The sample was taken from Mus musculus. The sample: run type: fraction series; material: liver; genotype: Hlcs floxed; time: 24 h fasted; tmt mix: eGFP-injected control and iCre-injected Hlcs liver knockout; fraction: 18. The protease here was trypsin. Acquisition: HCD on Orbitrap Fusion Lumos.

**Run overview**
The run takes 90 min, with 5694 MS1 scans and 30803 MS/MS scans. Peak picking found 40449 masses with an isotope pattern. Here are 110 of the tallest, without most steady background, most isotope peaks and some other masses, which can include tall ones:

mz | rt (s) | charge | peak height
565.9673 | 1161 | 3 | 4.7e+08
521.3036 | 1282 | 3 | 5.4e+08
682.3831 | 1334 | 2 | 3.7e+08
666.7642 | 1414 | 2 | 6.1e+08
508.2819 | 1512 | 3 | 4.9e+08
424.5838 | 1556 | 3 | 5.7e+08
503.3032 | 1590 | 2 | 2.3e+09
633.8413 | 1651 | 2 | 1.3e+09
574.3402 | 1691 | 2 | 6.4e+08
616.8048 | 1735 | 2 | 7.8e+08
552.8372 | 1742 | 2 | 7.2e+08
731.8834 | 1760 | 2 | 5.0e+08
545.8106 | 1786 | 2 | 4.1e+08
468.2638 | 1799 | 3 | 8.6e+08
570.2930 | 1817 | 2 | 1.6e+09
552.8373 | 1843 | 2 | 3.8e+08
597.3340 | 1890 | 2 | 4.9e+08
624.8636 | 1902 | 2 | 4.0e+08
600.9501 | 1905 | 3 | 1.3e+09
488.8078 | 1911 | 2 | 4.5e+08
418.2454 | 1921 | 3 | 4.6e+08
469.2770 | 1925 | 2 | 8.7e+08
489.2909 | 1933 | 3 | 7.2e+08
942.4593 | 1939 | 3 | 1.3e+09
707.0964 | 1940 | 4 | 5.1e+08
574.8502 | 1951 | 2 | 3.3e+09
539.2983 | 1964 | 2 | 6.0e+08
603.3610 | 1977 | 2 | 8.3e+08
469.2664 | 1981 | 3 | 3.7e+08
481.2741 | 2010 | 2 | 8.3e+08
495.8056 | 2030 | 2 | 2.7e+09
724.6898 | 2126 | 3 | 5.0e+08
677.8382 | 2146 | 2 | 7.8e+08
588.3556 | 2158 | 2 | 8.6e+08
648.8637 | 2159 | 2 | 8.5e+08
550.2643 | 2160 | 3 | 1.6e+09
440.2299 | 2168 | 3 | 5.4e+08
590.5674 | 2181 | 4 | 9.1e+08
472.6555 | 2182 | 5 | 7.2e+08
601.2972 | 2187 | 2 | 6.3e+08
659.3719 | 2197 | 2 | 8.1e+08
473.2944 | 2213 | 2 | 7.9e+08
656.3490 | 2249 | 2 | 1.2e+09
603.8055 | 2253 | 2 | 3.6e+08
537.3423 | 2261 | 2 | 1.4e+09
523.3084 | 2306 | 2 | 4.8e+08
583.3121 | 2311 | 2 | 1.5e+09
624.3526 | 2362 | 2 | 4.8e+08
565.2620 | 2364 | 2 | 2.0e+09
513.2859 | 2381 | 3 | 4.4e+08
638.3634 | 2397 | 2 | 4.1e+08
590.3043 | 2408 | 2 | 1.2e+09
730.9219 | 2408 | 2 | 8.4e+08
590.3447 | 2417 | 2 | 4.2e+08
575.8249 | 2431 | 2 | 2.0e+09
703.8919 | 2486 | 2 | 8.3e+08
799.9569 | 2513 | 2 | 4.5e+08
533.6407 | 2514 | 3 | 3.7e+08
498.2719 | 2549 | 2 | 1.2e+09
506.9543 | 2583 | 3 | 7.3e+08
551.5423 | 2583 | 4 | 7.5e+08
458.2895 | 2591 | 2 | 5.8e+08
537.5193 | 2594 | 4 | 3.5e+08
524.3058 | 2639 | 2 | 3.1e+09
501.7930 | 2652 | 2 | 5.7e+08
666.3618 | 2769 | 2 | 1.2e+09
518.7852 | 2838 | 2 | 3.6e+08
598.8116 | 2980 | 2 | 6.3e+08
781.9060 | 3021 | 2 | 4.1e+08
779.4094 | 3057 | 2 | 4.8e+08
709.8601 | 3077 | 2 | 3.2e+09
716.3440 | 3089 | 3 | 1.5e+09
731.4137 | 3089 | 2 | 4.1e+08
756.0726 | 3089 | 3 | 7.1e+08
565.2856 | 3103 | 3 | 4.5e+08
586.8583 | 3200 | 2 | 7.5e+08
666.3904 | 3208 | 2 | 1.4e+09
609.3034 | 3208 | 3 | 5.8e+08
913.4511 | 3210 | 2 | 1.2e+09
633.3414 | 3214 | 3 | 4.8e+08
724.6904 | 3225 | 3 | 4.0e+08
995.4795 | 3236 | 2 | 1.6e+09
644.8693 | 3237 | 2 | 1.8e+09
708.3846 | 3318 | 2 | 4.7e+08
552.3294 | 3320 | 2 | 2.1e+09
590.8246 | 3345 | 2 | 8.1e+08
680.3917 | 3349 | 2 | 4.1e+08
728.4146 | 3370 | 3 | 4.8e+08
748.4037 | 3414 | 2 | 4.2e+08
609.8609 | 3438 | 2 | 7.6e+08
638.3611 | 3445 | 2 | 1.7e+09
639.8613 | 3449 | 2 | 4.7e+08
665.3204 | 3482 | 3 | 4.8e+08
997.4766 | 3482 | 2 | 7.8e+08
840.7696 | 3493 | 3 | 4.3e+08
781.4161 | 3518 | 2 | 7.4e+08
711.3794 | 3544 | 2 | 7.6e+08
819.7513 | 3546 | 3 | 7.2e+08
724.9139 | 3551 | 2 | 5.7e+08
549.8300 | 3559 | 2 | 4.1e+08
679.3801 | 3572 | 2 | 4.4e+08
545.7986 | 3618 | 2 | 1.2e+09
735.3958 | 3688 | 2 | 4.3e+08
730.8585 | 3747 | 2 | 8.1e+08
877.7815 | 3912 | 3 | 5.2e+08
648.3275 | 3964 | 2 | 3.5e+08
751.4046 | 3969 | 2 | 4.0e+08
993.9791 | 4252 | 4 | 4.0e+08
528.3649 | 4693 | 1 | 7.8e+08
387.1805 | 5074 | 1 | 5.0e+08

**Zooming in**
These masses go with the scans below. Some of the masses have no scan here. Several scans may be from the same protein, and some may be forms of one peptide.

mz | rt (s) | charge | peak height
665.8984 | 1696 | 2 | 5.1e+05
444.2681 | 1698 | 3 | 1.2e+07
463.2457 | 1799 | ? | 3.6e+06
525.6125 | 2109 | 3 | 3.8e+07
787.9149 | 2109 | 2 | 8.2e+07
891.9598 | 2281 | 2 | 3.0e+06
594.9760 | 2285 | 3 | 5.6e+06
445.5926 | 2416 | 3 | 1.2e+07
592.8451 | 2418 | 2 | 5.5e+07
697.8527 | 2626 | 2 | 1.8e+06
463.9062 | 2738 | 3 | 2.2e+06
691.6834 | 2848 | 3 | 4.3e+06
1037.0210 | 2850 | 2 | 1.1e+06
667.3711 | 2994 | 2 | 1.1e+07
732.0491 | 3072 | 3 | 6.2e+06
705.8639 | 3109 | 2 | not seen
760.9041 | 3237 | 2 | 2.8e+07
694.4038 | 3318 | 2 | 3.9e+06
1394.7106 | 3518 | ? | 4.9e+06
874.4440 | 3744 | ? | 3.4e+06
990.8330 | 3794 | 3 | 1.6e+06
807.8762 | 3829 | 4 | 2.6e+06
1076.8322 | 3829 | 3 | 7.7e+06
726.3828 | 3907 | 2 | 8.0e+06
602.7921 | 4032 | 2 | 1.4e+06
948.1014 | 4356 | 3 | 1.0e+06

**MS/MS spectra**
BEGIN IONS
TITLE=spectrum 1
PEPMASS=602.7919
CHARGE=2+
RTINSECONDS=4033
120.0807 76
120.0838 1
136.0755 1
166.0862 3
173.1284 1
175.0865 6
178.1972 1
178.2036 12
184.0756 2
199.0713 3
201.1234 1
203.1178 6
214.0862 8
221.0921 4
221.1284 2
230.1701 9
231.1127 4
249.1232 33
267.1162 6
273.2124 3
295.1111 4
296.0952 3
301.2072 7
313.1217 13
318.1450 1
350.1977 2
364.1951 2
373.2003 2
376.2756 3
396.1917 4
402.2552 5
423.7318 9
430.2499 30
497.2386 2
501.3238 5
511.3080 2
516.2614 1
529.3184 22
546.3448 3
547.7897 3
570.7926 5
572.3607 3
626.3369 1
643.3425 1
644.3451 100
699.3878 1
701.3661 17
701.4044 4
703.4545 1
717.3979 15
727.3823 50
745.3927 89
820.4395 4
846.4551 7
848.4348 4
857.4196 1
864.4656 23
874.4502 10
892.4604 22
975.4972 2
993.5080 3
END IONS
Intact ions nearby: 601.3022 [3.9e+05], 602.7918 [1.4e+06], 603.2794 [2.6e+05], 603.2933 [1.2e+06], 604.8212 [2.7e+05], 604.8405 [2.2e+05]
Fragment matches:
120.08: Imm-F
166.09: y1
230.17: whole tag
249.12: y2-CH4SO
273.21: a1
295.11: y2-H2O
301.21: b1
313.12: y2
396.19: y3-CH4SO
402.26: a2
430.25: b2
497.24: y4-CH4SO
501.32: a3
511.31: b3-H2O
529.32: b3
570.79: prec-CH4SO^2
626.34: b4-H2O
644.35: b4
717.40: a5
727.38: b5-H2O
745.39: b5
864.47: a6
874.45: b6-H2O
892.46: b6
975.50: b7-CH4SO
Ranked matches:
  [TMT6plex]-AEVDTFM[Oxidation]F 0.99
Protein: Cytochrome P450 4A14 (Cyp4a14, O35728) (or a close relative)

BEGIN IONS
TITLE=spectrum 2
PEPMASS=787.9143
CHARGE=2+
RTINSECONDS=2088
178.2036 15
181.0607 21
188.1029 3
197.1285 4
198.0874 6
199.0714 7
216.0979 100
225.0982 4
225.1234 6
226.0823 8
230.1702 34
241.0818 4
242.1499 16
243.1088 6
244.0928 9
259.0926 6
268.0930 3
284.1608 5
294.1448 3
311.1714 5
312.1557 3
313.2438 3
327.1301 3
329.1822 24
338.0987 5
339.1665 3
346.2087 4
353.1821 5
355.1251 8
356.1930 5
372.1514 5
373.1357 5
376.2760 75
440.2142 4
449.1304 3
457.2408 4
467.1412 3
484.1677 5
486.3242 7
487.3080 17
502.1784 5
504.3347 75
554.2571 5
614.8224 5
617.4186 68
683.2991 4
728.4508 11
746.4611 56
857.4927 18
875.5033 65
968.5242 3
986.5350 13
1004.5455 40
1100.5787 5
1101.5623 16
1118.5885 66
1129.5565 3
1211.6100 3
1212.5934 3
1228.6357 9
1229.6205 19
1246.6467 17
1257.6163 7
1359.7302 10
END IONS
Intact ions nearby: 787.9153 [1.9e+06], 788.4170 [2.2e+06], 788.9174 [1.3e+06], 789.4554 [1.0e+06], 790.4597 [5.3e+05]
Fragment matches:
188.10: a2
198.09: b2-H2O
199.07: b2-NH3
216.10: b2
226.08: int(NE-H2O)
230.17: whole tag
241.08: int(EE-H2O)
242.15: int(QL)
243.11: int(QN)
244.09: int(NE)
259.09: int(EE)
311.17: b3-H2O
312.16: b3-NH3
329.18: b3
355.13: int(NEE-H2O)
356.19: int(LQN)
372.15: int(QNE)
373.14: int(NEE)
376.28: y1
440.21: b4-NH3
457.24: b4
486.32: y2-H2O
487.31: y2-NH3
502.18: int(NEEE)
504.33: y2
554.26: b5-NH3
614.82: y8-H2O^2
617.42: y3
683.30: b6-NH3
728.45: y4-H2O
746.46: y4
857.49: y5-H2O
875.50: y5
986.54: y6-H2O
1004.55: y6
1100.58: y7-H2O
1101.56: y7-NH3
1118.59: y7
1228.64: y8-H2O
1229.62: y8-NH3
1246.65: y8
1359.73: y9
Ranked matches:
  SQLQNEEELQK[TMT6plex] 0.99
Protein: Cytochrome P450 4A14 (Cyp4a14, O35728)

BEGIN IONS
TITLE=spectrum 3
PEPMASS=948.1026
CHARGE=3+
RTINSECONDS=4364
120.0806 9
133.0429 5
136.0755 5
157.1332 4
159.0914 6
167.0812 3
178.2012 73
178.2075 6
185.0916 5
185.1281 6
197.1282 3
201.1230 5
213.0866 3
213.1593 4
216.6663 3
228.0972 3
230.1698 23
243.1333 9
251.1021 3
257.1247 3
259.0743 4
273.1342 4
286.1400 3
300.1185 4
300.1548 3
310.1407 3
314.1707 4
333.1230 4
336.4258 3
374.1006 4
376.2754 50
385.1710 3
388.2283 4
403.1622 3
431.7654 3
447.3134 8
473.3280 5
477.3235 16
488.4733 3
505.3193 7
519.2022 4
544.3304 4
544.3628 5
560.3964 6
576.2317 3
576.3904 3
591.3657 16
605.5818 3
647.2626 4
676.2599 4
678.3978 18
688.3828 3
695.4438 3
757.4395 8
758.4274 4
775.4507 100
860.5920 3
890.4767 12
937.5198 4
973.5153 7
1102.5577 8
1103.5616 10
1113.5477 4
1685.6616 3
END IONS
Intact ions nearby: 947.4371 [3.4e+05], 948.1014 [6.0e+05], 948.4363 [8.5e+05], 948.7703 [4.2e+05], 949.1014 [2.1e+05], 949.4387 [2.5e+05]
Fragment matches:
133.04: Imm-C(cam)
157.13: int(AI-CO)
159.09: Imm-W
167.08: int(PS-H2O)
185.09: int(PS)
185.13: int(AI)
213.09: int(DP)
230.17: whole tag
243.13: int(LE)
257.12: int(QGA)
300.12: int(DPS)
300.15: int(AID)
314.17: int(LEA)
333.12: b3
376.28: y1
388.23: y5^2
403.16: int(C[Carbamidomethyl]LE)
477.32: y2
519.20: b4
591.37: y3
647.26: b5
678.40: y4
757.44: y5-H2O
758.43: y5-NH3
775.45: y5
890.48: y6
973.52: y7-CH4SO
1102.56: y8-CH4SO
1103.56: y8-CH4SO M+1
Ranked matches:
  MSNWQGAIDSC[Carbamidomethyl]LEALEM[Oxidation]DPSNTK[TMT6plex] 0.90
Protein: Peptidyl-prolyl cis-trans isomerase D (Ppid, Q9CR16)

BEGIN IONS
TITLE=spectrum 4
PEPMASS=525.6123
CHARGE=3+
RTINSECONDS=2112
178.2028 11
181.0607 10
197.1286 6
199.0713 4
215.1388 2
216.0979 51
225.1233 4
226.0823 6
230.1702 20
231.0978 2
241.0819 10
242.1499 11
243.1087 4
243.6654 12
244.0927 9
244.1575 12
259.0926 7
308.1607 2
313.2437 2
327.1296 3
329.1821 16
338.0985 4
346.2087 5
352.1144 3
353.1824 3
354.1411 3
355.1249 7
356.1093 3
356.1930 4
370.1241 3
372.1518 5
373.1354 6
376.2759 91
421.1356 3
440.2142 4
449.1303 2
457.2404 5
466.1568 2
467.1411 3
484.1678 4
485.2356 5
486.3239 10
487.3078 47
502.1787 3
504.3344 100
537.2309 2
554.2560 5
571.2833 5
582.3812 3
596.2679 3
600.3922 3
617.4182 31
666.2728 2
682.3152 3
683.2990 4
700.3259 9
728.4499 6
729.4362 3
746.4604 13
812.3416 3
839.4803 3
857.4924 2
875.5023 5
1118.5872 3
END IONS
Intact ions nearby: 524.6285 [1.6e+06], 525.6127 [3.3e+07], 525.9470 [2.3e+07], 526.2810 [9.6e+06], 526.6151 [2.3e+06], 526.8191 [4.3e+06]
Same neutral mass as scan 2, in a different charge state and at about the same time. The peaks in common include scan 2's b3, b4, y1, y2, y3, y4, y5 and y7.
Fragment matches:
199.07: b2-NH3
216.10: b2
226.08: int(NE-H2O)
230.17: whole tag
231.10: int(EE-CO)
241.08: int(EE-H2O)
242.15: int(QL)
243.11: int(QN)
244.09: int(NE)
244.16: y2-NH3^2
259.09: int(EE)
329.18: b3
354.14: int(QNE-H2O)
355.12: int(NEE-H2O)
356.19: int(LQN)
372.15: int(QNE)
373.14: int(NEE)
376.28: y1
440.21: b4-NH3
457.24: b4
485.24: int(LQNE)
486.32: y2-H2O
487.31: y2-NH3
502.18: int(NEEE)
504.33: y2
554.26: b5-NH3
571.28: b5
600.39: y3-NH3
617.42: y3
682.32: b6-H2O
683.30: b6-NH3
700.33: b6
728.45: y4-H2O
729.44: y4-NH3
746.46: y4
812.34: b7-NH3
857.49: y5-H2O
875.50: y5
1118.59: y7
Ranked matches:
  SQLQNEEELQK[TMT6plex] 0.99
Protein: Cytochrome P450 4A14 (Cyp4a14, O35728)

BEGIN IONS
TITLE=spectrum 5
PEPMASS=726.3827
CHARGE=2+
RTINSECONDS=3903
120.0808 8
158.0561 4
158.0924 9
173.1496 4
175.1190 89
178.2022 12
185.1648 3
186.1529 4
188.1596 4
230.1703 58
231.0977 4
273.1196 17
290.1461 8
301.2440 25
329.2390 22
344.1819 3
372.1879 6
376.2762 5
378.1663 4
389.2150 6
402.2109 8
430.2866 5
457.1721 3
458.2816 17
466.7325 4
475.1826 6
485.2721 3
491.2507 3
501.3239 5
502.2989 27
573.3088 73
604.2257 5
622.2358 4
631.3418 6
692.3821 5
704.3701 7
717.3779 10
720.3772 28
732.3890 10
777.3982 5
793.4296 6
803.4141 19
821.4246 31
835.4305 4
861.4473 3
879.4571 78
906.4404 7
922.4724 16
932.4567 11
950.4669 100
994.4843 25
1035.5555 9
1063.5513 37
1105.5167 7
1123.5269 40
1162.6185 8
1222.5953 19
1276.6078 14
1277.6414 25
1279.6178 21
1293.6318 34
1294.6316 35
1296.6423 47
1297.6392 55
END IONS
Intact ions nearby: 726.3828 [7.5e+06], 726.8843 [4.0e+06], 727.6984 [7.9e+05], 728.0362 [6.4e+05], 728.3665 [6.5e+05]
Fragment matches:
120.08: Imm-F
158.09: y1-NH3
175.12: y1
230.17: whole tag
231.10: int(TE)
273.12: y2-NH3
290.15: y2
301.24: a1
329.24: b1
344.18: int(TEL)
372.19: y3-NH3
378.17: int(FTE)
389.22: y3
430.29: a2
458.28: b2
485.27: y4-NH3
491.25: int(FTEL)
502.30: y4
573.31: b3
631.34: y5
692.38: a4
717.38: prec-H2O^2
720.38: b4
732.39: y6
793.43: a5
803.41: b5-H2O
821.42: b5
861.45: y7-H2O
879.46: y7
922.47: a6
932.46: b6-H2O
950.47: b6
994.48: y8
1035.56: a7
1063.55: b7
1105.52: y9-H2O
1123.53: y9
1162.62: b8
1277.64: b9
Ranked matches:
  [TMT6plex]-VEDFTELVDR 0.99
Protein: Glycine dehydrogenase (decarboxylating), mitochondrial (Gldc, Q91W43)

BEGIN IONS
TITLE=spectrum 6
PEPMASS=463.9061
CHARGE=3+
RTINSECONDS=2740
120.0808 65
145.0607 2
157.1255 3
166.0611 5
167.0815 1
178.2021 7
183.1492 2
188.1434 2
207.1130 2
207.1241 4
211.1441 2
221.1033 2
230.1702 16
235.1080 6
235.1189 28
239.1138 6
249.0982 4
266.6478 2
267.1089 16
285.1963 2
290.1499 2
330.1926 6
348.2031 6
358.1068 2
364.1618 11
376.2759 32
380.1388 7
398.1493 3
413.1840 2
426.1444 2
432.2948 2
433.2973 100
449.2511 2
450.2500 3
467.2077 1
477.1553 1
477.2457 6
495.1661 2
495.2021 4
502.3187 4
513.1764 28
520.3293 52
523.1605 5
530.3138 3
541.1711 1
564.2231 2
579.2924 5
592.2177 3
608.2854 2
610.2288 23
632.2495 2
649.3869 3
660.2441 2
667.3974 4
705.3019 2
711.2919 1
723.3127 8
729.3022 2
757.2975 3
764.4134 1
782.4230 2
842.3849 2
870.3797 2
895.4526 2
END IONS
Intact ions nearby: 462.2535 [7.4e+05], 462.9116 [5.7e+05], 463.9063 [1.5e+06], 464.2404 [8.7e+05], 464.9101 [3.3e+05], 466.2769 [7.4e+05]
Fragment matches:
120.08: Imm-F
145.06: int(SG)
183.15: a2
207.11: int(FS-CO)
207.12: int(PH-CO)
211.14: b2
230.17: whole tag
235.11: int(FS)
235.12: int(PH)
239.11: int(HE-CO)
249.10: int(HE-H2O)
267.11: int(HE)
330.19: b3-H2O
348.20: b3
364.16: int(PHE)
376.28: y1
380.14: int(HEM-H2O)
398.15: int(HEM)
433.30: y2
449.25: a4
477.25: b4
495.20: int(PHEM)
502.32: y3-H2O
513.18: int(HEMD)
520.33: y3
608.29: b5
610.23: int(PHEMD)
649.39: y4-H2O
667.40: y4
705.30: b6-H2O
723.31: b6
757.30: int(PHEMDF)
764.41: y5-H2O
782.42: y5
842.38: a7
870.38: b7
895.45: y6-H2O
Ranked matches:
  LPHEMDFSGK[TMT6plex] 0.99
Protein: Glycine dehydrogenase (decarboxylating), mitochondrial (Gldc, Q91W43)

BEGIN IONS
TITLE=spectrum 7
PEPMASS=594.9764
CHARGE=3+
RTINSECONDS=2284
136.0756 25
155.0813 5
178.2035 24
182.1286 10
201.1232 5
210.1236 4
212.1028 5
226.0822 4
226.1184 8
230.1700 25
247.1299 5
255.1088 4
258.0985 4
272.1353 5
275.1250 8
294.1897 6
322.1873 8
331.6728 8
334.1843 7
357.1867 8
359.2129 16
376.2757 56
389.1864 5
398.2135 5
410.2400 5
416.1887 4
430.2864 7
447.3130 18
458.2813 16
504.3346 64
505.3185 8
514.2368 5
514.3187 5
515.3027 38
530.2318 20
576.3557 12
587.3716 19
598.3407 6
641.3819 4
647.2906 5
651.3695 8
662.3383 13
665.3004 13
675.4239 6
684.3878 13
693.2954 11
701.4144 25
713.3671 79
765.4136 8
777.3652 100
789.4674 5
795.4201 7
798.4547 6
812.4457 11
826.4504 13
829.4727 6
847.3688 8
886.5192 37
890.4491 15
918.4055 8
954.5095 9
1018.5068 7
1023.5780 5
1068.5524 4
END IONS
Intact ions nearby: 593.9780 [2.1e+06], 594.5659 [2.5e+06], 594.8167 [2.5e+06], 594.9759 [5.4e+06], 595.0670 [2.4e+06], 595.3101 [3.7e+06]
Fragment matches:
230.17: whole tag
359.21: b1
376.28: y1
430.29: a2
447.31: y2
458.28: b2
504.33: y3
515.30: b3
587.37: y4-CH4SO
598.34: b4-CH4SO
651.37: y4
662.34: b4
701.41: y5-CH4SO
713.37: b5-CH4SO
765.41: y5
777.37: b5
826.45: b6-CH4SO
829.47: y6-CH4SO
890.45: b6
954.51: b7-CH4SO
1018.51: b7
1068.55: b8-CH4SO
Ranked matches:
  [TMT6plex]-EVGM[Oxidation]DLQNM[Oxidation]GAK[TMT6plex] 0.99
Protein: Hydroxyacid-oxoacid transhydrogenase, mitochondrial (Adhfe1, Q8R0N6)

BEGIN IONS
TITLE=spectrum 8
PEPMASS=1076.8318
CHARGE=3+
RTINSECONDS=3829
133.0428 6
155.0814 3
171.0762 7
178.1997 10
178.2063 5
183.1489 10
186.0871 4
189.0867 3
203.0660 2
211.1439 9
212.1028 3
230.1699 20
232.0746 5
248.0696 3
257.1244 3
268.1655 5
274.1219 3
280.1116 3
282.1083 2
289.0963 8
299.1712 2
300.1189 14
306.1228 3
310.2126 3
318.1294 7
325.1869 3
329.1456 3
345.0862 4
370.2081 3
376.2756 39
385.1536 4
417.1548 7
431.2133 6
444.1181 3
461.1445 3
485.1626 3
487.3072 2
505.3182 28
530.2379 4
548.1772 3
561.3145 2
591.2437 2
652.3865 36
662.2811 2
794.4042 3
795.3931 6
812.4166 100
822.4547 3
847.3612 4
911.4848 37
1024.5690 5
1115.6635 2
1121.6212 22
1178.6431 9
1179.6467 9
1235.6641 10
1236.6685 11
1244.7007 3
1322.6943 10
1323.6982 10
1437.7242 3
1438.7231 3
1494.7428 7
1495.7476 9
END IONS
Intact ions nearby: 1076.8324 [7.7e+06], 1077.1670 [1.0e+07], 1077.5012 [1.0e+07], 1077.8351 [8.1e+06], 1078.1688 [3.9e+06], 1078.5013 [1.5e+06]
Fragment matches:
133.04: Imm-C(cam)
155.08: int(GP)
171.08: b2-H2O
183.15: int(PL-CO)
186.09: int(GQ)
189.09: b2
203.07: int(DS)
211.14: int(PL)
212.10: int(GGP)
230.17: whole tag
232.07: int(C[Carbamidomethyl]A)
248.07: int(SC[Carbamidomethyl])
257.12: int(AGQ)
268.17: int(GPL)
274.12: int(LC[Carbamidomethyl])
289.10: int(C[Carbamidomethyl]Q)
299.17: int(GQL)
300.12: b3-H2O
310.21: int(PLV)
318.13: b3
325.19: int(GGPL)
329.15: int(GGVD)
370.21: int(AGQL)
376.28: y1
417.15: int(C[Carbamidomethyl]AGQ)
431.21: b4
461.14: int(C[Carbamidomethyl]QGD)
487.31: y2-H2O
505.32: y2
561.31: y7^2
591.24: b5
652.39: y3
662.28: b6
794.40: y4-H2O
795.39: y4-NH3
812.42: y4
847.36: b8
911.48: y5
1024.57: y6
1121.62: y7
1178.64: y8
1179.65: y8 M+1
1235.66: y9
1236.67: y9 M+1
1322.69: y10
1323.70: y10 M+1
1437.72: y11
1438.72: y11 M+1
1494.74: y12
1495.75: y12 M+1
Ranked matches:
  STELC[Carbamidomethyl]AGQLAGGVDSC[Carbamidomethyl]QGDSGGPLVC[Carbamidomethyl]FEK[TMT6plex] 0.99
Protein: Plasminogen (Plg, P20918)

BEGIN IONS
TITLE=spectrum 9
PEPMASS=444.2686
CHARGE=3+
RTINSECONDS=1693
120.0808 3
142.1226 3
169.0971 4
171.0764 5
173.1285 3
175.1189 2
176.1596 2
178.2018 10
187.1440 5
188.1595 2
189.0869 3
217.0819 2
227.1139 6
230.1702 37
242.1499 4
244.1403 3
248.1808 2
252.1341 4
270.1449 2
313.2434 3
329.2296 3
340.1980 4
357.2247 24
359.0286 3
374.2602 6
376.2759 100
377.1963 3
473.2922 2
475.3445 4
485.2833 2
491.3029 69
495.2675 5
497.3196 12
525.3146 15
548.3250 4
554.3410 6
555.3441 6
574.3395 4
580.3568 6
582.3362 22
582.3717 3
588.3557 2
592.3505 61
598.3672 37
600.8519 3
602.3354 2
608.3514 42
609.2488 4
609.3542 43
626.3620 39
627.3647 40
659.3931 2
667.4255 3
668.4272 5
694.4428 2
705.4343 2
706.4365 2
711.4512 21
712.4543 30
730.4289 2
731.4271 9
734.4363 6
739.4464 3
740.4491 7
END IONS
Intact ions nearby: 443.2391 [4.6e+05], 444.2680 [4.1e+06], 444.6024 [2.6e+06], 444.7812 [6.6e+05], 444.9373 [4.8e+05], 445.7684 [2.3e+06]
Fragment matches:
169.10: int(PA)
173.13: a2
189.09: int(TD-CO)
217.08: int(TD)
230.17: whole tag
244.14: int(SR)
252.13: int(PAT-H2O)
270.14: int(PAT)
329.23: a3
340.20: b3-NH3
357.22: b3
376.28: y1
473.29: y2-H2O
491.30: y2
497.32: a5
525.31: b5
574.34: y3-H2O
592.35: y3
598.37: a6
608.35: b6-H2O
609.35: y9^2
626.36: b6
705.43: y4
711.45: a7
739.45: b7
Ranked matches:
  LSRPATITDK[TMT6plex] 0.99
Protein: Plasminogen (Plg, P20918)

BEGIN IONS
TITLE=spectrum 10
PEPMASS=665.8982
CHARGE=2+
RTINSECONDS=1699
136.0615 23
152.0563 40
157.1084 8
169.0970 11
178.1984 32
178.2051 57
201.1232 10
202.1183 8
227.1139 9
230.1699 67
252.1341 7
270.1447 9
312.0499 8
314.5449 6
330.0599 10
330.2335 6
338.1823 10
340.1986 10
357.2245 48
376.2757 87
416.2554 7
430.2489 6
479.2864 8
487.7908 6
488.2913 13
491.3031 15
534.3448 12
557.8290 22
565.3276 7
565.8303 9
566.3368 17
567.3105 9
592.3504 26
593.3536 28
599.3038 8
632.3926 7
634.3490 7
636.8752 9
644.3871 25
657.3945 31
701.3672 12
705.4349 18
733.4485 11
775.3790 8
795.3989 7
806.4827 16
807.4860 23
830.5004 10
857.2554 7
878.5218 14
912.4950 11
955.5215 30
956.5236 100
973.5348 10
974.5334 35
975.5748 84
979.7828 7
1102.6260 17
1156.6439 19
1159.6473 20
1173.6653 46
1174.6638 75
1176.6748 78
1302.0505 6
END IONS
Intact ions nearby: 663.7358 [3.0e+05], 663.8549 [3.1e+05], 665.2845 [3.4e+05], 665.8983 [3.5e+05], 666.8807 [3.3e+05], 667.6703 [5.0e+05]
The same neutral mass as scan 9, at another charge and at about the same time. The peaks in common include scan 9's b3, y1, y2, y3 and y4.
Fragment matches:
201.12: b2
230.17: whole tag
252.13: int(PAT-H2O)
270.14: int(PAT)
340.20: b3-NH3
357.22: b3
376.28: y1
487.79: y7^2
491.30: y2
592.35: y3
599.30: int(PATITD)
705.43: y4
806.48: y5
955.52: b9
Ranked matches:
  LSRPATITDK[TMT6plex] 0.99
Protein: Plasminogen (Plg, P20918)

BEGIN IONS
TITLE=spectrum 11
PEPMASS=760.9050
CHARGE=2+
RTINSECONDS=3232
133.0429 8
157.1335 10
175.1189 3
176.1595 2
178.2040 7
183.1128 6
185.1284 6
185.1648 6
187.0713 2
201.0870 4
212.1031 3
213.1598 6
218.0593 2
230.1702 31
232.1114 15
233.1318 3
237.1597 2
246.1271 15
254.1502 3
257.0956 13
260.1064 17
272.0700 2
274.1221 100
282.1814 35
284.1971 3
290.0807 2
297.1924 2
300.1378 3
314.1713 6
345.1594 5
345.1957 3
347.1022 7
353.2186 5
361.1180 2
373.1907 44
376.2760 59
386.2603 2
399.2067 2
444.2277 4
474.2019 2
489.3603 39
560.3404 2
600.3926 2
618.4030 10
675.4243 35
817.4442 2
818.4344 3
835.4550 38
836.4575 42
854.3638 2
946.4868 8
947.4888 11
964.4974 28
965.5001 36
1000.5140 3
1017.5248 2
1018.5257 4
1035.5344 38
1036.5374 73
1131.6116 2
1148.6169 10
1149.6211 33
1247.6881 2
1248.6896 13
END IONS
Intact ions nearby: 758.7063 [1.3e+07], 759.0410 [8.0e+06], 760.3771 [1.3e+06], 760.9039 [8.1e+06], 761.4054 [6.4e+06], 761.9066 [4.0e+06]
Fragment matches:
133.04: Imm-C(cam)
157.13: int(IA-CO)
185.13: int(IA)
185.16: int(VI-CO)
187.07: int(GE)
201.09: int(AE)
213.16: int(VI)
218.06: int(C[Carbamidomethyl]G)
230.17: whole tag
232.11: int(C[Carbamidomethyl]V-CO)
246.13: a2
260.11: int(C[Carbamidomethyl]V)
272.07: int(EC[Carbamidomethyl]-H2O)
274.12: b2
284.20: int(VIA)
290.08: int(EC[Carbamidomethyl])
314.17: int(IAE)
345.20: a3
347.10: int(EC[Carbamidomethyl]G)
361.12: int(AEC[Carbamidomethyl])
373.19: b3
376.28: y1
444.23: int(C[Carbamidomethyl]VIA)
474.20: int(IAEC[Carbamidomethyl])
489.36: y2
600.39: y3-H2O
618.40: y3
675.42: y4
817.44: y5-H2O
818.43: y5-NH3
835.46: y5
946.49: y6-H2O
964.50: y6
1017.52: y7-H2O
1035.53: y7
1148.62: y8
1247.69: y9
Ranked matches:
  LC[Carbamidomethyl]VIAEC[Carbamidomethyl]GELK[TMT6plex] 0.99
Protein: Peptidyl-prolyl cis-trans isomerase D (Ppid, Q9CR16)

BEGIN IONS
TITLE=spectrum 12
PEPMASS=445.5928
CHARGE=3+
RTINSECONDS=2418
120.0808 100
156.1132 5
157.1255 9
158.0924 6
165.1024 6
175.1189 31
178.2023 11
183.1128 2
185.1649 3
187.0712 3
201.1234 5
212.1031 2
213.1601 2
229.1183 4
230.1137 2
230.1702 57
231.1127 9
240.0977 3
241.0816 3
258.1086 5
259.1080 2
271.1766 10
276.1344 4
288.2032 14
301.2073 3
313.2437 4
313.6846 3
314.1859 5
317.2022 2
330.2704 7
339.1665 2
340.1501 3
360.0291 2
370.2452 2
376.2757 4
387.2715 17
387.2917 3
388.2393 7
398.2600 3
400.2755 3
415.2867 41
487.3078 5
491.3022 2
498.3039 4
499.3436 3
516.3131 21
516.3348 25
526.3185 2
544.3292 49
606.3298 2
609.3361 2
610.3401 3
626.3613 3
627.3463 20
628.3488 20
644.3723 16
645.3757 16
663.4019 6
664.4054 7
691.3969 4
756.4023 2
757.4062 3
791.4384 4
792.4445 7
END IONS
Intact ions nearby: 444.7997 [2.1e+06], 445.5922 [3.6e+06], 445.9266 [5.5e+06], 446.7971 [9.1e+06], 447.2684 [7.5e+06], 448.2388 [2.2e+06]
Fragment matches:
120.08: Imm-F
158.09: y1-NH3
175.12: y1
185.16: int(VL-CO)
187.07: int(GE)
201.12: int(EV-CO)
213.16: int(VL)
229.12: int(EV)
230.11: int(QE-CO)
230.17: whole tag
240.10: int(QE-H2O)
258.11: int(QE)
271.18: y2-NH3
276.13: int(FQ)
288.20: y2
313.68: y5-H2O^2
330.27: a1
370.25: y3-NH3
387.27: y3
387.29: a2
398.26: b2-NH3
415.29: b2
498.30: y4-H2O
516.31: y4
516.33: a3
526.32: b3-H2O
544.33: b3
626.36: y5-H2O
627.35: y5-NH3
644.37: y5
663.40: a4
691.40: b4
791.44: y6
Ranked matches:
  K[TMT6plex]GEFQEVLR 0.98
Protein: Transducin beta-like protein 2 (Tbl2, Q9R099)

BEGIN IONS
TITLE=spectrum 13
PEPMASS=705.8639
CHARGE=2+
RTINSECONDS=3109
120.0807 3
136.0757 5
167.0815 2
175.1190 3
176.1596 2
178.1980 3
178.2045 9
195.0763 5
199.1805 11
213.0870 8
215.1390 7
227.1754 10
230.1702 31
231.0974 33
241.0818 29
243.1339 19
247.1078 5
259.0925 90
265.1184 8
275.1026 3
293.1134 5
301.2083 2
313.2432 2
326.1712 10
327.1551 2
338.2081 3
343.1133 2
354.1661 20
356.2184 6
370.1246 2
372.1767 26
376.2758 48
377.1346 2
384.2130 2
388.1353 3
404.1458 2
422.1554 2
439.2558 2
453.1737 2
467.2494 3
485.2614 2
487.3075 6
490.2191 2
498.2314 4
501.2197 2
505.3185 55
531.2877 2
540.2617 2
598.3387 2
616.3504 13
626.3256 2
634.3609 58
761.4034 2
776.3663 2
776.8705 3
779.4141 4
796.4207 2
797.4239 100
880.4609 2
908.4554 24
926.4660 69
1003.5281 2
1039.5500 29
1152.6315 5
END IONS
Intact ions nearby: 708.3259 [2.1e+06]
Fragment matches:
136.08: Imm-Y
199.18: int(LL-CO)
215.14: int(EL-CO)
227.18: int(LL)
230.17: whole tag
231.10: a2
241.08: b2-H2O
243.13: int(EL)
259.09: b2
265.12: int(EY-CO)
275.10: int(EY-H2O)
293.11: int(EY)
338.21: int(ELL-H2O)
354.17: b3-H2O
356.22: int(ELL)
372.18: b3
376.28: y1
404.15: int(EYE-H2O)
422.16: int(EYE)
467.25: b4-H2O
485.26: b4
487.31: y2-H2O
505.32: y2
616.35: y3-H2O
634.36: y3
779.41: y4-H2O
797.42: y4
908.46: y5-H2O
926.47: y5
1039.55: y6
1152.63: y7
Ranked matches:
  EELLEYEEK[TMT6plex] 0.99
Protein: Ubiquitin carboxyl-terminal hydrolase 5 (Usp5, P56399)

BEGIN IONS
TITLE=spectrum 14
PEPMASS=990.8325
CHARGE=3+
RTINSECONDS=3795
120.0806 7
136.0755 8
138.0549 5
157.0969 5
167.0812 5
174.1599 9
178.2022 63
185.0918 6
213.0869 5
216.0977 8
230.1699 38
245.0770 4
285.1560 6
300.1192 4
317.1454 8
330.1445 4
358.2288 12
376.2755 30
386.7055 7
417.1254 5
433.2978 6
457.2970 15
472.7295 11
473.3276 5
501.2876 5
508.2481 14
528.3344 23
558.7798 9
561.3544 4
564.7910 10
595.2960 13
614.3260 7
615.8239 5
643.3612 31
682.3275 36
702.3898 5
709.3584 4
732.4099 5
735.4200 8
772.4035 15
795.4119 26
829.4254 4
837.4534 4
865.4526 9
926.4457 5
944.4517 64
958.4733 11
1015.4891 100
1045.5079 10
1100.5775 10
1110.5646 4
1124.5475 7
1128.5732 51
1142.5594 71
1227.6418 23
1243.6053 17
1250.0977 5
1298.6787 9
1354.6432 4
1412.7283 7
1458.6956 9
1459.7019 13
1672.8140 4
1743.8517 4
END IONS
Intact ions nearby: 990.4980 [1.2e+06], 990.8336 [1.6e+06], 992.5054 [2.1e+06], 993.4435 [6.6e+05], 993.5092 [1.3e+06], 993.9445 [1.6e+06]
Fragment matches: nothing assigned
Ranked matches: not identified

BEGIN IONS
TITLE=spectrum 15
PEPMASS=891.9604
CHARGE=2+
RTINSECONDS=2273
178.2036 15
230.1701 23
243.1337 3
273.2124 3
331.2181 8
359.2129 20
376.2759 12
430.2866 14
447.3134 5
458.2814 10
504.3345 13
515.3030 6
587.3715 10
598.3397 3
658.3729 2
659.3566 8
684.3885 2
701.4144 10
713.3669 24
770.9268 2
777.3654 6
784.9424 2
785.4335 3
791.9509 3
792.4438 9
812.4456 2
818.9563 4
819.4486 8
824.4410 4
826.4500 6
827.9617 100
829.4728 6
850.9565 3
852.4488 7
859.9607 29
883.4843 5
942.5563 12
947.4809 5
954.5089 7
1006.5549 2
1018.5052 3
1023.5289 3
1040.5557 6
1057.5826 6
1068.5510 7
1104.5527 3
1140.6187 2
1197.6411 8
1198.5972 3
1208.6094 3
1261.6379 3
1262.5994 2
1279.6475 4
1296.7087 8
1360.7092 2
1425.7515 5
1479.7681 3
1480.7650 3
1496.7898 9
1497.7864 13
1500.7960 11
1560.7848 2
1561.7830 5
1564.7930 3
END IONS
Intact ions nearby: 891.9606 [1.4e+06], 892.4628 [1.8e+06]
The same neutral mass as scan 7, at another charge and at about the same time. Recurring here: that scan's b1, b2, b3, b5, b7, y1, y2 and y3.
Fragment matches:
230.17: whole tag
331.22: a1
359.21: b1
376.28: y1
430.29: a2
447.31: y2
458.28: b2
504.33: y3
515.30: b3
587.37: y4-CH4SO
598.34: b4-CH4SO
701.41: y5-CH4SO
713.37: b5-CH4SO
777.37: b5
826.45: b6-CH4SO
829.47: y6-CH4SO
859.96: prec-CH4SO^2
942.56: y7-CH4SO
954.51: b7-CH4SO
1006.55: y7
1018.51: b7
1057.58: y8-CH4SO
1068.55: b8-CH4SO
1104.55: y8-NH3
1261.64: y10-CH4SO
1360.71: y11-CH4SO
Ranked matches:
  [TMT6plex]-EVGM[Oxidation]DLQNM[Oxidation]GAK[TMT6plex] 0.99
Protein: Hydroxyacid-oxoacid transhydrogenase, mitochondrial (Adhfe1, Q8R0N6)

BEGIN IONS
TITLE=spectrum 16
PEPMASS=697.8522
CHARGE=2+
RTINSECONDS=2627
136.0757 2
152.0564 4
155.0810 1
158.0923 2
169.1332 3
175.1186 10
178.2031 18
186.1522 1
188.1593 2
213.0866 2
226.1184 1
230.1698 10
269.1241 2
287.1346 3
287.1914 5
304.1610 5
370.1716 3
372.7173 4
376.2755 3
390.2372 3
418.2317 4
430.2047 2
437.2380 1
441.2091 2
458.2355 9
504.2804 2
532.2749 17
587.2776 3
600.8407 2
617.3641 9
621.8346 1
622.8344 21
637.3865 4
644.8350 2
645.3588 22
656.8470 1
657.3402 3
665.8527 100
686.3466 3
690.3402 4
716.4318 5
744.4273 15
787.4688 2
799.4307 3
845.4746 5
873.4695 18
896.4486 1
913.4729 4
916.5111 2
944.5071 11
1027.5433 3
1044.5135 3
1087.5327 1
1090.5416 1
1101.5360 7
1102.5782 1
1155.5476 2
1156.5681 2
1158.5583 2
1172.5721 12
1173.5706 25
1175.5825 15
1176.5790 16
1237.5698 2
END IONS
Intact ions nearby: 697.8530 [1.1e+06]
Fragment matches:
158.09: y1-NH3
175.12: y1
230.17: whole tag
287.13: y2-NH3
287.19: b1
304.16: y2
390.24: a2
418.23: b2
458.24: y4-CH4SO
504.28: a3
532.27: b3
587.28: y5-CH4SO
617.36: a4
645.36: b4
665.85: prec-CH4SO^2
686.35: y6-CH4SO
716.43: a5
744.43: b5
799.43: y7-CH4SO
845.47: a6
873.47: b6
913.47: y8-CH4SO
916.51: a7
944.51: b7
1027.54: b8-CH4SO
1044.51: y9-CH4SO
Ranked matches:
  [TMT6plex]-GMNIVEAM[Oxidation]ER 0.99
Protein: Peptidyl-prolyl cis-trans isomerase A (Ppia, P17742)

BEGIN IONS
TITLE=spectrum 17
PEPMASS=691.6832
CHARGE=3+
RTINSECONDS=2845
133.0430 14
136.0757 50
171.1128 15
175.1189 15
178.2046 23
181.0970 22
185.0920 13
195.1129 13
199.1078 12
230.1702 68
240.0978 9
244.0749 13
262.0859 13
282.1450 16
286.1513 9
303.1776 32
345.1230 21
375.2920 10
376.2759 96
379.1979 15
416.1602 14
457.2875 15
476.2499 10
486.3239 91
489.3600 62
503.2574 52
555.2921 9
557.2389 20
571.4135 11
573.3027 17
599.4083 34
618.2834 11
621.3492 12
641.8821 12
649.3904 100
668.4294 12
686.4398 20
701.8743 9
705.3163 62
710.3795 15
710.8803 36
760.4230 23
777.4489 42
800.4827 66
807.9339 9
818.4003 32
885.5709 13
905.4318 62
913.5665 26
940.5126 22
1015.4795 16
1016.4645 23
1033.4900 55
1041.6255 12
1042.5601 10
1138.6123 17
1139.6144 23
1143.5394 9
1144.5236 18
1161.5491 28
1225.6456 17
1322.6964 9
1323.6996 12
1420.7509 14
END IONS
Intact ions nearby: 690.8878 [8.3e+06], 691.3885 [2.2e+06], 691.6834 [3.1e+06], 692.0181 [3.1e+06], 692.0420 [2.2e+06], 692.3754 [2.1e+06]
Fragment matches:
133.04: a1
136.08: Imm-Y
230.17: whole tag
244.07: b2-H2O
262.09: b2
282.15: int(PPS)
345.12: b3-H2O
376.28: y1
379.20: int(PPPS)
476.25: int(PPPPS)
489.36: y2
557.24: b5
573.30: int(PPPPPS)
649.39: y3
710.38: y10^2
760.42: y4-NH3
777.45: y4
940.51: y5
1138.61: y7
1139.61: y7 M+1
1225.65: y8
1322.70: y9
1323.70: y9 M+1
Ranked matches:
  C[Carbamidomethyl]TTPPPPPSPTYQC[Carbamidomethyl]LK[TMT6plex] 0.99
Protein: Plasminogen (Plg, P20918)

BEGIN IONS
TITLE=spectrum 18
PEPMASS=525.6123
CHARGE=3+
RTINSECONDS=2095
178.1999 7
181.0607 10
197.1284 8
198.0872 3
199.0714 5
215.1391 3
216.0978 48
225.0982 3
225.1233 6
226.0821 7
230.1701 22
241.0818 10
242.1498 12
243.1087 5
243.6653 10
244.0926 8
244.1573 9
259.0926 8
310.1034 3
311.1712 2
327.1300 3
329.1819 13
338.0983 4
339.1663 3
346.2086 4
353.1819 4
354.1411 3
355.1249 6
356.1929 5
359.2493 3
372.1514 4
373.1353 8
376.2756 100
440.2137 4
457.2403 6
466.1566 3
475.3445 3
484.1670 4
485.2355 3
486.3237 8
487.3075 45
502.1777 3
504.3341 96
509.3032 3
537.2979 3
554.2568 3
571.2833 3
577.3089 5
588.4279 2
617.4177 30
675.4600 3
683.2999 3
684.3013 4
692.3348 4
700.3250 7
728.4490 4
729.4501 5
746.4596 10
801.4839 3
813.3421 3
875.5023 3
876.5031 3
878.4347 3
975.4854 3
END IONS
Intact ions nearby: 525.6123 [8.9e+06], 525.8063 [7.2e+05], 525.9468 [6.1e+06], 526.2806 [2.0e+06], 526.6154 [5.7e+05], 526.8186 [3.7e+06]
The same precursor as scan 4 and at about the same time. The peaks in common include scan 4's b4, b5, b6, y1, y2, y3, y4 and y5.
Fragment matches:
198.09: b2-H2O
199.07: b2-NH3
216.10: b2
226.08: int(NE-H2O)
230.17: whole tag
241.08: int(EE-H2O)
242.15: int(QL)
243.11: int(QN)
244.09: int(NE)
244.16: y2-NH3^2
259.09: int(EE)
311.17: b3-H2O
329.18: b3
354.14: int(QNE-H2O)
355.12: int(NEE-H2O)
356.19: int(LQN)
359.25: y1-NH3
372.15: int(QNE)
373.14: int(NEE)
376.28: y1
440.21: b4-NH3
457.24: b4
485.24: int(LQNE)
486.32: y2-H2O
487.31: y2-NH3
502.18: int(NEEE)
504.33: y2
554.26: b5-NH3
571.28: b5
617.42: y3
683.30: b6-NH3
700.33: b6
728.45: y4-H2O
746.46: y4
875.50: y5
Ranked matches:
  SQLQNEEELQK[TMT6plex] 0.99
Protein: Cytochrome P450 4A14 (Cyp4a14, O35728)

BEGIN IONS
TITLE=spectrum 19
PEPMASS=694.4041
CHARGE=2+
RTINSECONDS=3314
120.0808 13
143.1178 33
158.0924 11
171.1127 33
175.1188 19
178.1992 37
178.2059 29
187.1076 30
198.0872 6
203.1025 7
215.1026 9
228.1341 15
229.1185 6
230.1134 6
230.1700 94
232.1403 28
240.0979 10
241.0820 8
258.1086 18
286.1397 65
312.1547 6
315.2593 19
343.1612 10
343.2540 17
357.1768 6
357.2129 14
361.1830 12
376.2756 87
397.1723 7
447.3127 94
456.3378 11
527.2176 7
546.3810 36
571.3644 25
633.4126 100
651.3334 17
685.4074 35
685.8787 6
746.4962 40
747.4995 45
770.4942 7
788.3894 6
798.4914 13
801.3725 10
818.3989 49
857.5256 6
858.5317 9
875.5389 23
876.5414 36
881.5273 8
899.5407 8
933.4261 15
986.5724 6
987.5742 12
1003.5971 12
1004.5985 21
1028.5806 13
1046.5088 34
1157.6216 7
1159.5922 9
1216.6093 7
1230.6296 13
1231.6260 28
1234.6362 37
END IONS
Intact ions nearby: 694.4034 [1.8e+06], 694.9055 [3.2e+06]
Fragment matches:
143.12: a2
171.11: b2
230.17: whole tag
286.14: b3
343.16: int(DVQ)
357.18: int(VQE)
376.28: y1
447.31: y2
546.38: y3
633.41: y4
746.50: y5
857.53: y6-H2O
875.54: y6
986.57: y7-NH3
1003.60: y7
Ranked matches:
  GLDVQEISVAK[TMT6plex] 0.99
Protein: Plasminogen (Plg, P20918)

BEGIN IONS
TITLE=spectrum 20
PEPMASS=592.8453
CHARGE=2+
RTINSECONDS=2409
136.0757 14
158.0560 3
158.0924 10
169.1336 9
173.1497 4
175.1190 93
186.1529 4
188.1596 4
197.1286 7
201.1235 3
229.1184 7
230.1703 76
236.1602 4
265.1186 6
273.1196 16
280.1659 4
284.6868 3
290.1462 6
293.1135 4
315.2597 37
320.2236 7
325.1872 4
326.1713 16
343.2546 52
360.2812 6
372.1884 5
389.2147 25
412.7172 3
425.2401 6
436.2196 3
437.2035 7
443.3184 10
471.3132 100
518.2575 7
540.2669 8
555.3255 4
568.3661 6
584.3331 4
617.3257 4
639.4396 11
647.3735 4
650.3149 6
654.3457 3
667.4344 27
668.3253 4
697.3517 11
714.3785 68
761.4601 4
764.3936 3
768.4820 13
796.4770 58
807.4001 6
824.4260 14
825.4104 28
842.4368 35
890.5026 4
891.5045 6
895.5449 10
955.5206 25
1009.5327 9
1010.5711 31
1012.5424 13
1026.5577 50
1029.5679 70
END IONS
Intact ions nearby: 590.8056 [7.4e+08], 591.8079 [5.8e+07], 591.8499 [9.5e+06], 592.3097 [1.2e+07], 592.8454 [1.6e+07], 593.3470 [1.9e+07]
Fragment matches:
158.09: y1-NH3
169.13: int(PV-CO)
175.12: y1
197.13: int(PV)
201.12: int(VE-CO)
229.12: int(VE)
230.17: whole tag
273.12: y2-NH3
290.15: y2
315.26: a1
325.19: int(QPV)
326.17: int(PVE)
343.25: b1
372.19: y3-NH3
389.21: y3
412.72: y7-H2O^2
425.24: int(PVEV)
443.32: a2
471.31: b2
518.26: y4
540.27: int(PVEVD)
568.37: b3
584.33: prec-NH3^2
617.33: y5
639.44: a4
667.43: b4
697.35: y6-NH3
714.38: y6
768.48: a5
796.48: b5
824.43: y7-H2O
825.41: y7-NH3
842.44: y7
895.54: b6
1010.57: b7
Ranked matches:
  [TMT6plex]-IQPVEVDR 0.99
Protein: Glycine dehydrogenase (decarboxylating), mitochondrial (Gldc, Q91W43)

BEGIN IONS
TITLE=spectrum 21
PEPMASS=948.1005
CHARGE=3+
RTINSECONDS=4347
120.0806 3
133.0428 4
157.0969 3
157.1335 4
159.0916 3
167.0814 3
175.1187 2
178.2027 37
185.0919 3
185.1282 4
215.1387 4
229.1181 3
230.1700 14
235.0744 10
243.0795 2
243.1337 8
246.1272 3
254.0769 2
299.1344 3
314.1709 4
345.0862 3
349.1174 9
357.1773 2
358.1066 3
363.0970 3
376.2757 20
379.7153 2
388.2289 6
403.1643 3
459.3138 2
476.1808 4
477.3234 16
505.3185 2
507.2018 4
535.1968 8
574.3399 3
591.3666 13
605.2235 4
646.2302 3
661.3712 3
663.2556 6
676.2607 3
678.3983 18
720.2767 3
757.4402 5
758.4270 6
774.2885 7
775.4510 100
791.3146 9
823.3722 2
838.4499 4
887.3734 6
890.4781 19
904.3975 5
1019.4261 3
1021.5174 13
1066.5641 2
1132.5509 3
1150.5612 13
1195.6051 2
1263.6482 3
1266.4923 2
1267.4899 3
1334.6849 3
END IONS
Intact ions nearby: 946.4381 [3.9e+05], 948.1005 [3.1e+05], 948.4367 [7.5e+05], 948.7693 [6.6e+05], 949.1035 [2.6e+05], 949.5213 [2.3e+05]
The same precursor as scan 3 and at about the same time. A modification may sit on another residue here, which would move the fragments between the two sites. Shared peaks include scan 3's y1, y2, y3, y4, y5, y5^2 and y6.
Fragment matches:
133.04: Imm-C(cam)
157.10: int(PS-CO)
157.13: int(AI-CO)
159.09: Imm-W
167.08: int(PS-H2O)
185.09: int(PS)
185.13: int(AI)
215.14: int(LE-CO)
229.12: int(ID)
230.17: whole tag
235.07: b2
243.13: int(LE)
299.13: int(PSN)
314.17: int(LEA)
345.09: int(DSC[Carbamidomethyl]-H2O)
349.12: b3
357.18: int(GAID)
363.10: int(DSC[Carbamidomethyl])
376.28: y1
379.72: y5-NH3^2
388.23: y5^2
403.16: int(C[Carbamidomethyl]LE)
459.31: y2-H2O
476.18: int(IDSC[Carbamidomethyl])
477.32: y2
507.20: a4
535.20: b4
574.34: y3-NH3
591.37: y3
646.23: b5-NH3
661.37: y4-NH3
663.26: b5
678.40: y4
720.28: b6
757.44: y5-H2O
758.43: y5-NH3
774.29: b7-NH3
775.45: y5
791.31: b7
887.37: b8-NH3
890.48: y6
904.40: b8
1019.43: b9
1021.52: y7
1132.55: y8-H2O
1150.56: y8
1263.65: y9
1266.49: b11
1267.49: b11 M+1
1334.68: y10
Ranked matches:
  M[Oxidation]SNWQGAIDSC[Carbamidomethyl]LEALEMDPSNTK[TMT6plex] 0.99
Protein: Peptidyl-prolyl cis-trans isomerase D (Ppid, Q9CR16)

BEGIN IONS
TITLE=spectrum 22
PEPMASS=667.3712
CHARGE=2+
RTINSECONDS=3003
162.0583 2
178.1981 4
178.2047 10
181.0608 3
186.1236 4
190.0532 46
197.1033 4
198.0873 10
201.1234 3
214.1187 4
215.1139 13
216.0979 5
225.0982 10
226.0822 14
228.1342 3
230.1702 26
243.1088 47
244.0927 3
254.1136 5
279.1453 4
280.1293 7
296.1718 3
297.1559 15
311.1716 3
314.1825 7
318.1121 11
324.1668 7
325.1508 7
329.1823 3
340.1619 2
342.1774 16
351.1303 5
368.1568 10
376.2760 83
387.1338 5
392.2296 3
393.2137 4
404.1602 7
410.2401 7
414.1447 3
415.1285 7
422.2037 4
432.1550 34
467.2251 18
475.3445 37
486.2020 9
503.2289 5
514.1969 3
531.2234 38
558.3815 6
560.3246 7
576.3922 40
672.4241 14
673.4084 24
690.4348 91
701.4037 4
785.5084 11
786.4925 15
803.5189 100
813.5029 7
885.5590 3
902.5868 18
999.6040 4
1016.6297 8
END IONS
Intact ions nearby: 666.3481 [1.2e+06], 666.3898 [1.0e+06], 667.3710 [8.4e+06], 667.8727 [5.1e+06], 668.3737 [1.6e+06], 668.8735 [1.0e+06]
Fragment matches:
162.06: a1
186.12: int(NV-CO)
190.05: b1
198.09: int(NT-H2O)
201.12: int(TV)
214.12: int(NV)
215.11: int(QN-CO)
216.10: int(NT)
228.13: int(IN)
230.17: whole tag
243.11: int(QN)
254.11: b2-CH4SO
311.17: int(INT-H2O)
318.11: b2
329.18: int(INT)
342.18: int(QNV)
368.16: b3-CH4SO
376.28: y1
404.16: a3
414.14: b3-H2O
415.13: b3-NH3
432.16: b3
467.23: b4-CH4SO
475.34: y2
503.23: a4
514.20: b4-NH3
531.22: b4
558.38: y3-H2O
576.39: y3
672.42: y4-H2O
673.41: y4-NH3
690.43: y4
785.51: y5-H2O
786.49: y5-NH3
803.52: y5
885.56: y6-NH3
902.59: y6
999.60: y7-NH3
1016.63: y7
Ranked matches:
  [Acetyl]-M[Oxidation]QNVINTVK[TMT6plex] 0.99
Protein: Ubiquitin-like-conjugating enzyme ATG3 (Atg3, Q9CPX6)

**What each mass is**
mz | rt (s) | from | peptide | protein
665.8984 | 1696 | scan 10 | LSRPATITDK[TMT6plex] | Plg
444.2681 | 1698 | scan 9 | LSRPATITDK[TMT6plex] | Plg
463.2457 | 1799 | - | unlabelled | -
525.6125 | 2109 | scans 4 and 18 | SQLQNEEELQK[TMT6plex] | Cyp4a14
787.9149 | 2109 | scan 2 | SQLQNEEELQK[TMT6plex] | Cyp4a14
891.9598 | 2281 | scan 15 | [TMT6plex]-EVGM[Oxidation]DLQNM[Oxidation]GAK[TMT6plex] | Adhfe1
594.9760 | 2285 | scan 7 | [TMT6plex]-EVGM[Oxidation]DLQNM[Oxidation]GAK[TMT6plex] | Adhfe1
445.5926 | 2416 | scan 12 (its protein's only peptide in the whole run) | K[TMT6plex]GEFQEVLR | Tbl2 (rests on one peptide)
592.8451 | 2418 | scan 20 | [TMT6plex]-IQPVEVDR | Gldc
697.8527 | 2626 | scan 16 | [TMT6plex]-GMNIVEAM[Oxidation]ER | Ppia
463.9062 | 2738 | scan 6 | LPHEMDFSGK[TMT6plex] | Gldc
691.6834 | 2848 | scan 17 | C[Carbamidomethyl]TTPPPPPSPTYQC[Carbamidomethyl]LK[TMT6plex] | Plg
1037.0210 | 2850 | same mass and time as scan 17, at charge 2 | C[Carbamidomethyl]TTPPPPPSPTYQC[Carbamidomethyl]LK[TMT6plex] | Plg
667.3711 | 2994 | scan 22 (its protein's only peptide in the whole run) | [Acetyl]-M[Oxidation]QNVINTVK[TMT6plex] | Atg3 (rests on one peptide)
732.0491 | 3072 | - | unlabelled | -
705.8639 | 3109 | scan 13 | EELLEYEEK[TMT6plex] | Usp5
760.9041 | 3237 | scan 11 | LC[Carbamidomethyl]VIAEC[Carbamidomethyl]GELK[TMT6plex] | Ppid
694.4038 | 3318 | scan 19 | GLDVQEISVAK[TMT6plex] | Plg
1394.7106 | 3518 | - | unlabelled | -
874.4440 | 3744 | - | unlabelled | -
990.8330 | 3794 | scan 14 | unlabelled | -
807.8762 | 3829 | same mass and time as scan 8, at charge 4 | STELC[Carbamidomethyl]AGQLAGGVDSC[Carbamidomethyl]QGDSGGPLVC[Carbamidomethyl]FEK[TMT6plex] | Plg
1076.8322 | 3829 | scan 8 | STELC[Carbamidomethyl]AGQLAGGVDSC[Carbamidomethyl]QGDSGGPLVC[Carbamidomethyl]FEK[TMT6plex] | Plg
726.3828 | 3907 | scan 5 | [TMT6plex]-VEDFTELVDR | Gldc
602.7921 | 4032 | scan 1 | [TMT6plex]-AEVDTFM[Oxidation]F | Cyp4a14 (or a close relative)
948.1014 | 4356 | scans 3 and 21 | M[Oxidation]SNWQGAIDSC[Carbamidomethyl]LEALEMDPSNTK[TMT6plex] | Ppid

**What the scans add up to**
- Scans 1, 2, 4 and 18: 2 peptides of Cytochrome P450 4A14 (Cyp4a14, O35728). These scans cover residues 269-279 and 310-317 of its 507 residues. 1 of the peptides could also come from a close relative.
- Scans 3, 11 and 21: 2 peptides of Peptidyl-prolyl cis-trans isomerase D (Ppid, Q9CR16). These scans cover residues 175-185 and 286-308 of its 370 residues.
- Scans 5, 6 and 20: 3 peptides of Glycine dehydrogenase (decarboxylating), mitochondrial (Gldc, Q91W43). These scans cover residues 253-262, 278-287 and 670-677 of its 1025 residues.
- Scans 8, 9, 10, 17 and 19: 4 peptides of Plasminogen (Plg, P20918). These scans cover residues 262-277, 648-658, 673-682 and 743-771 of its 812 residues.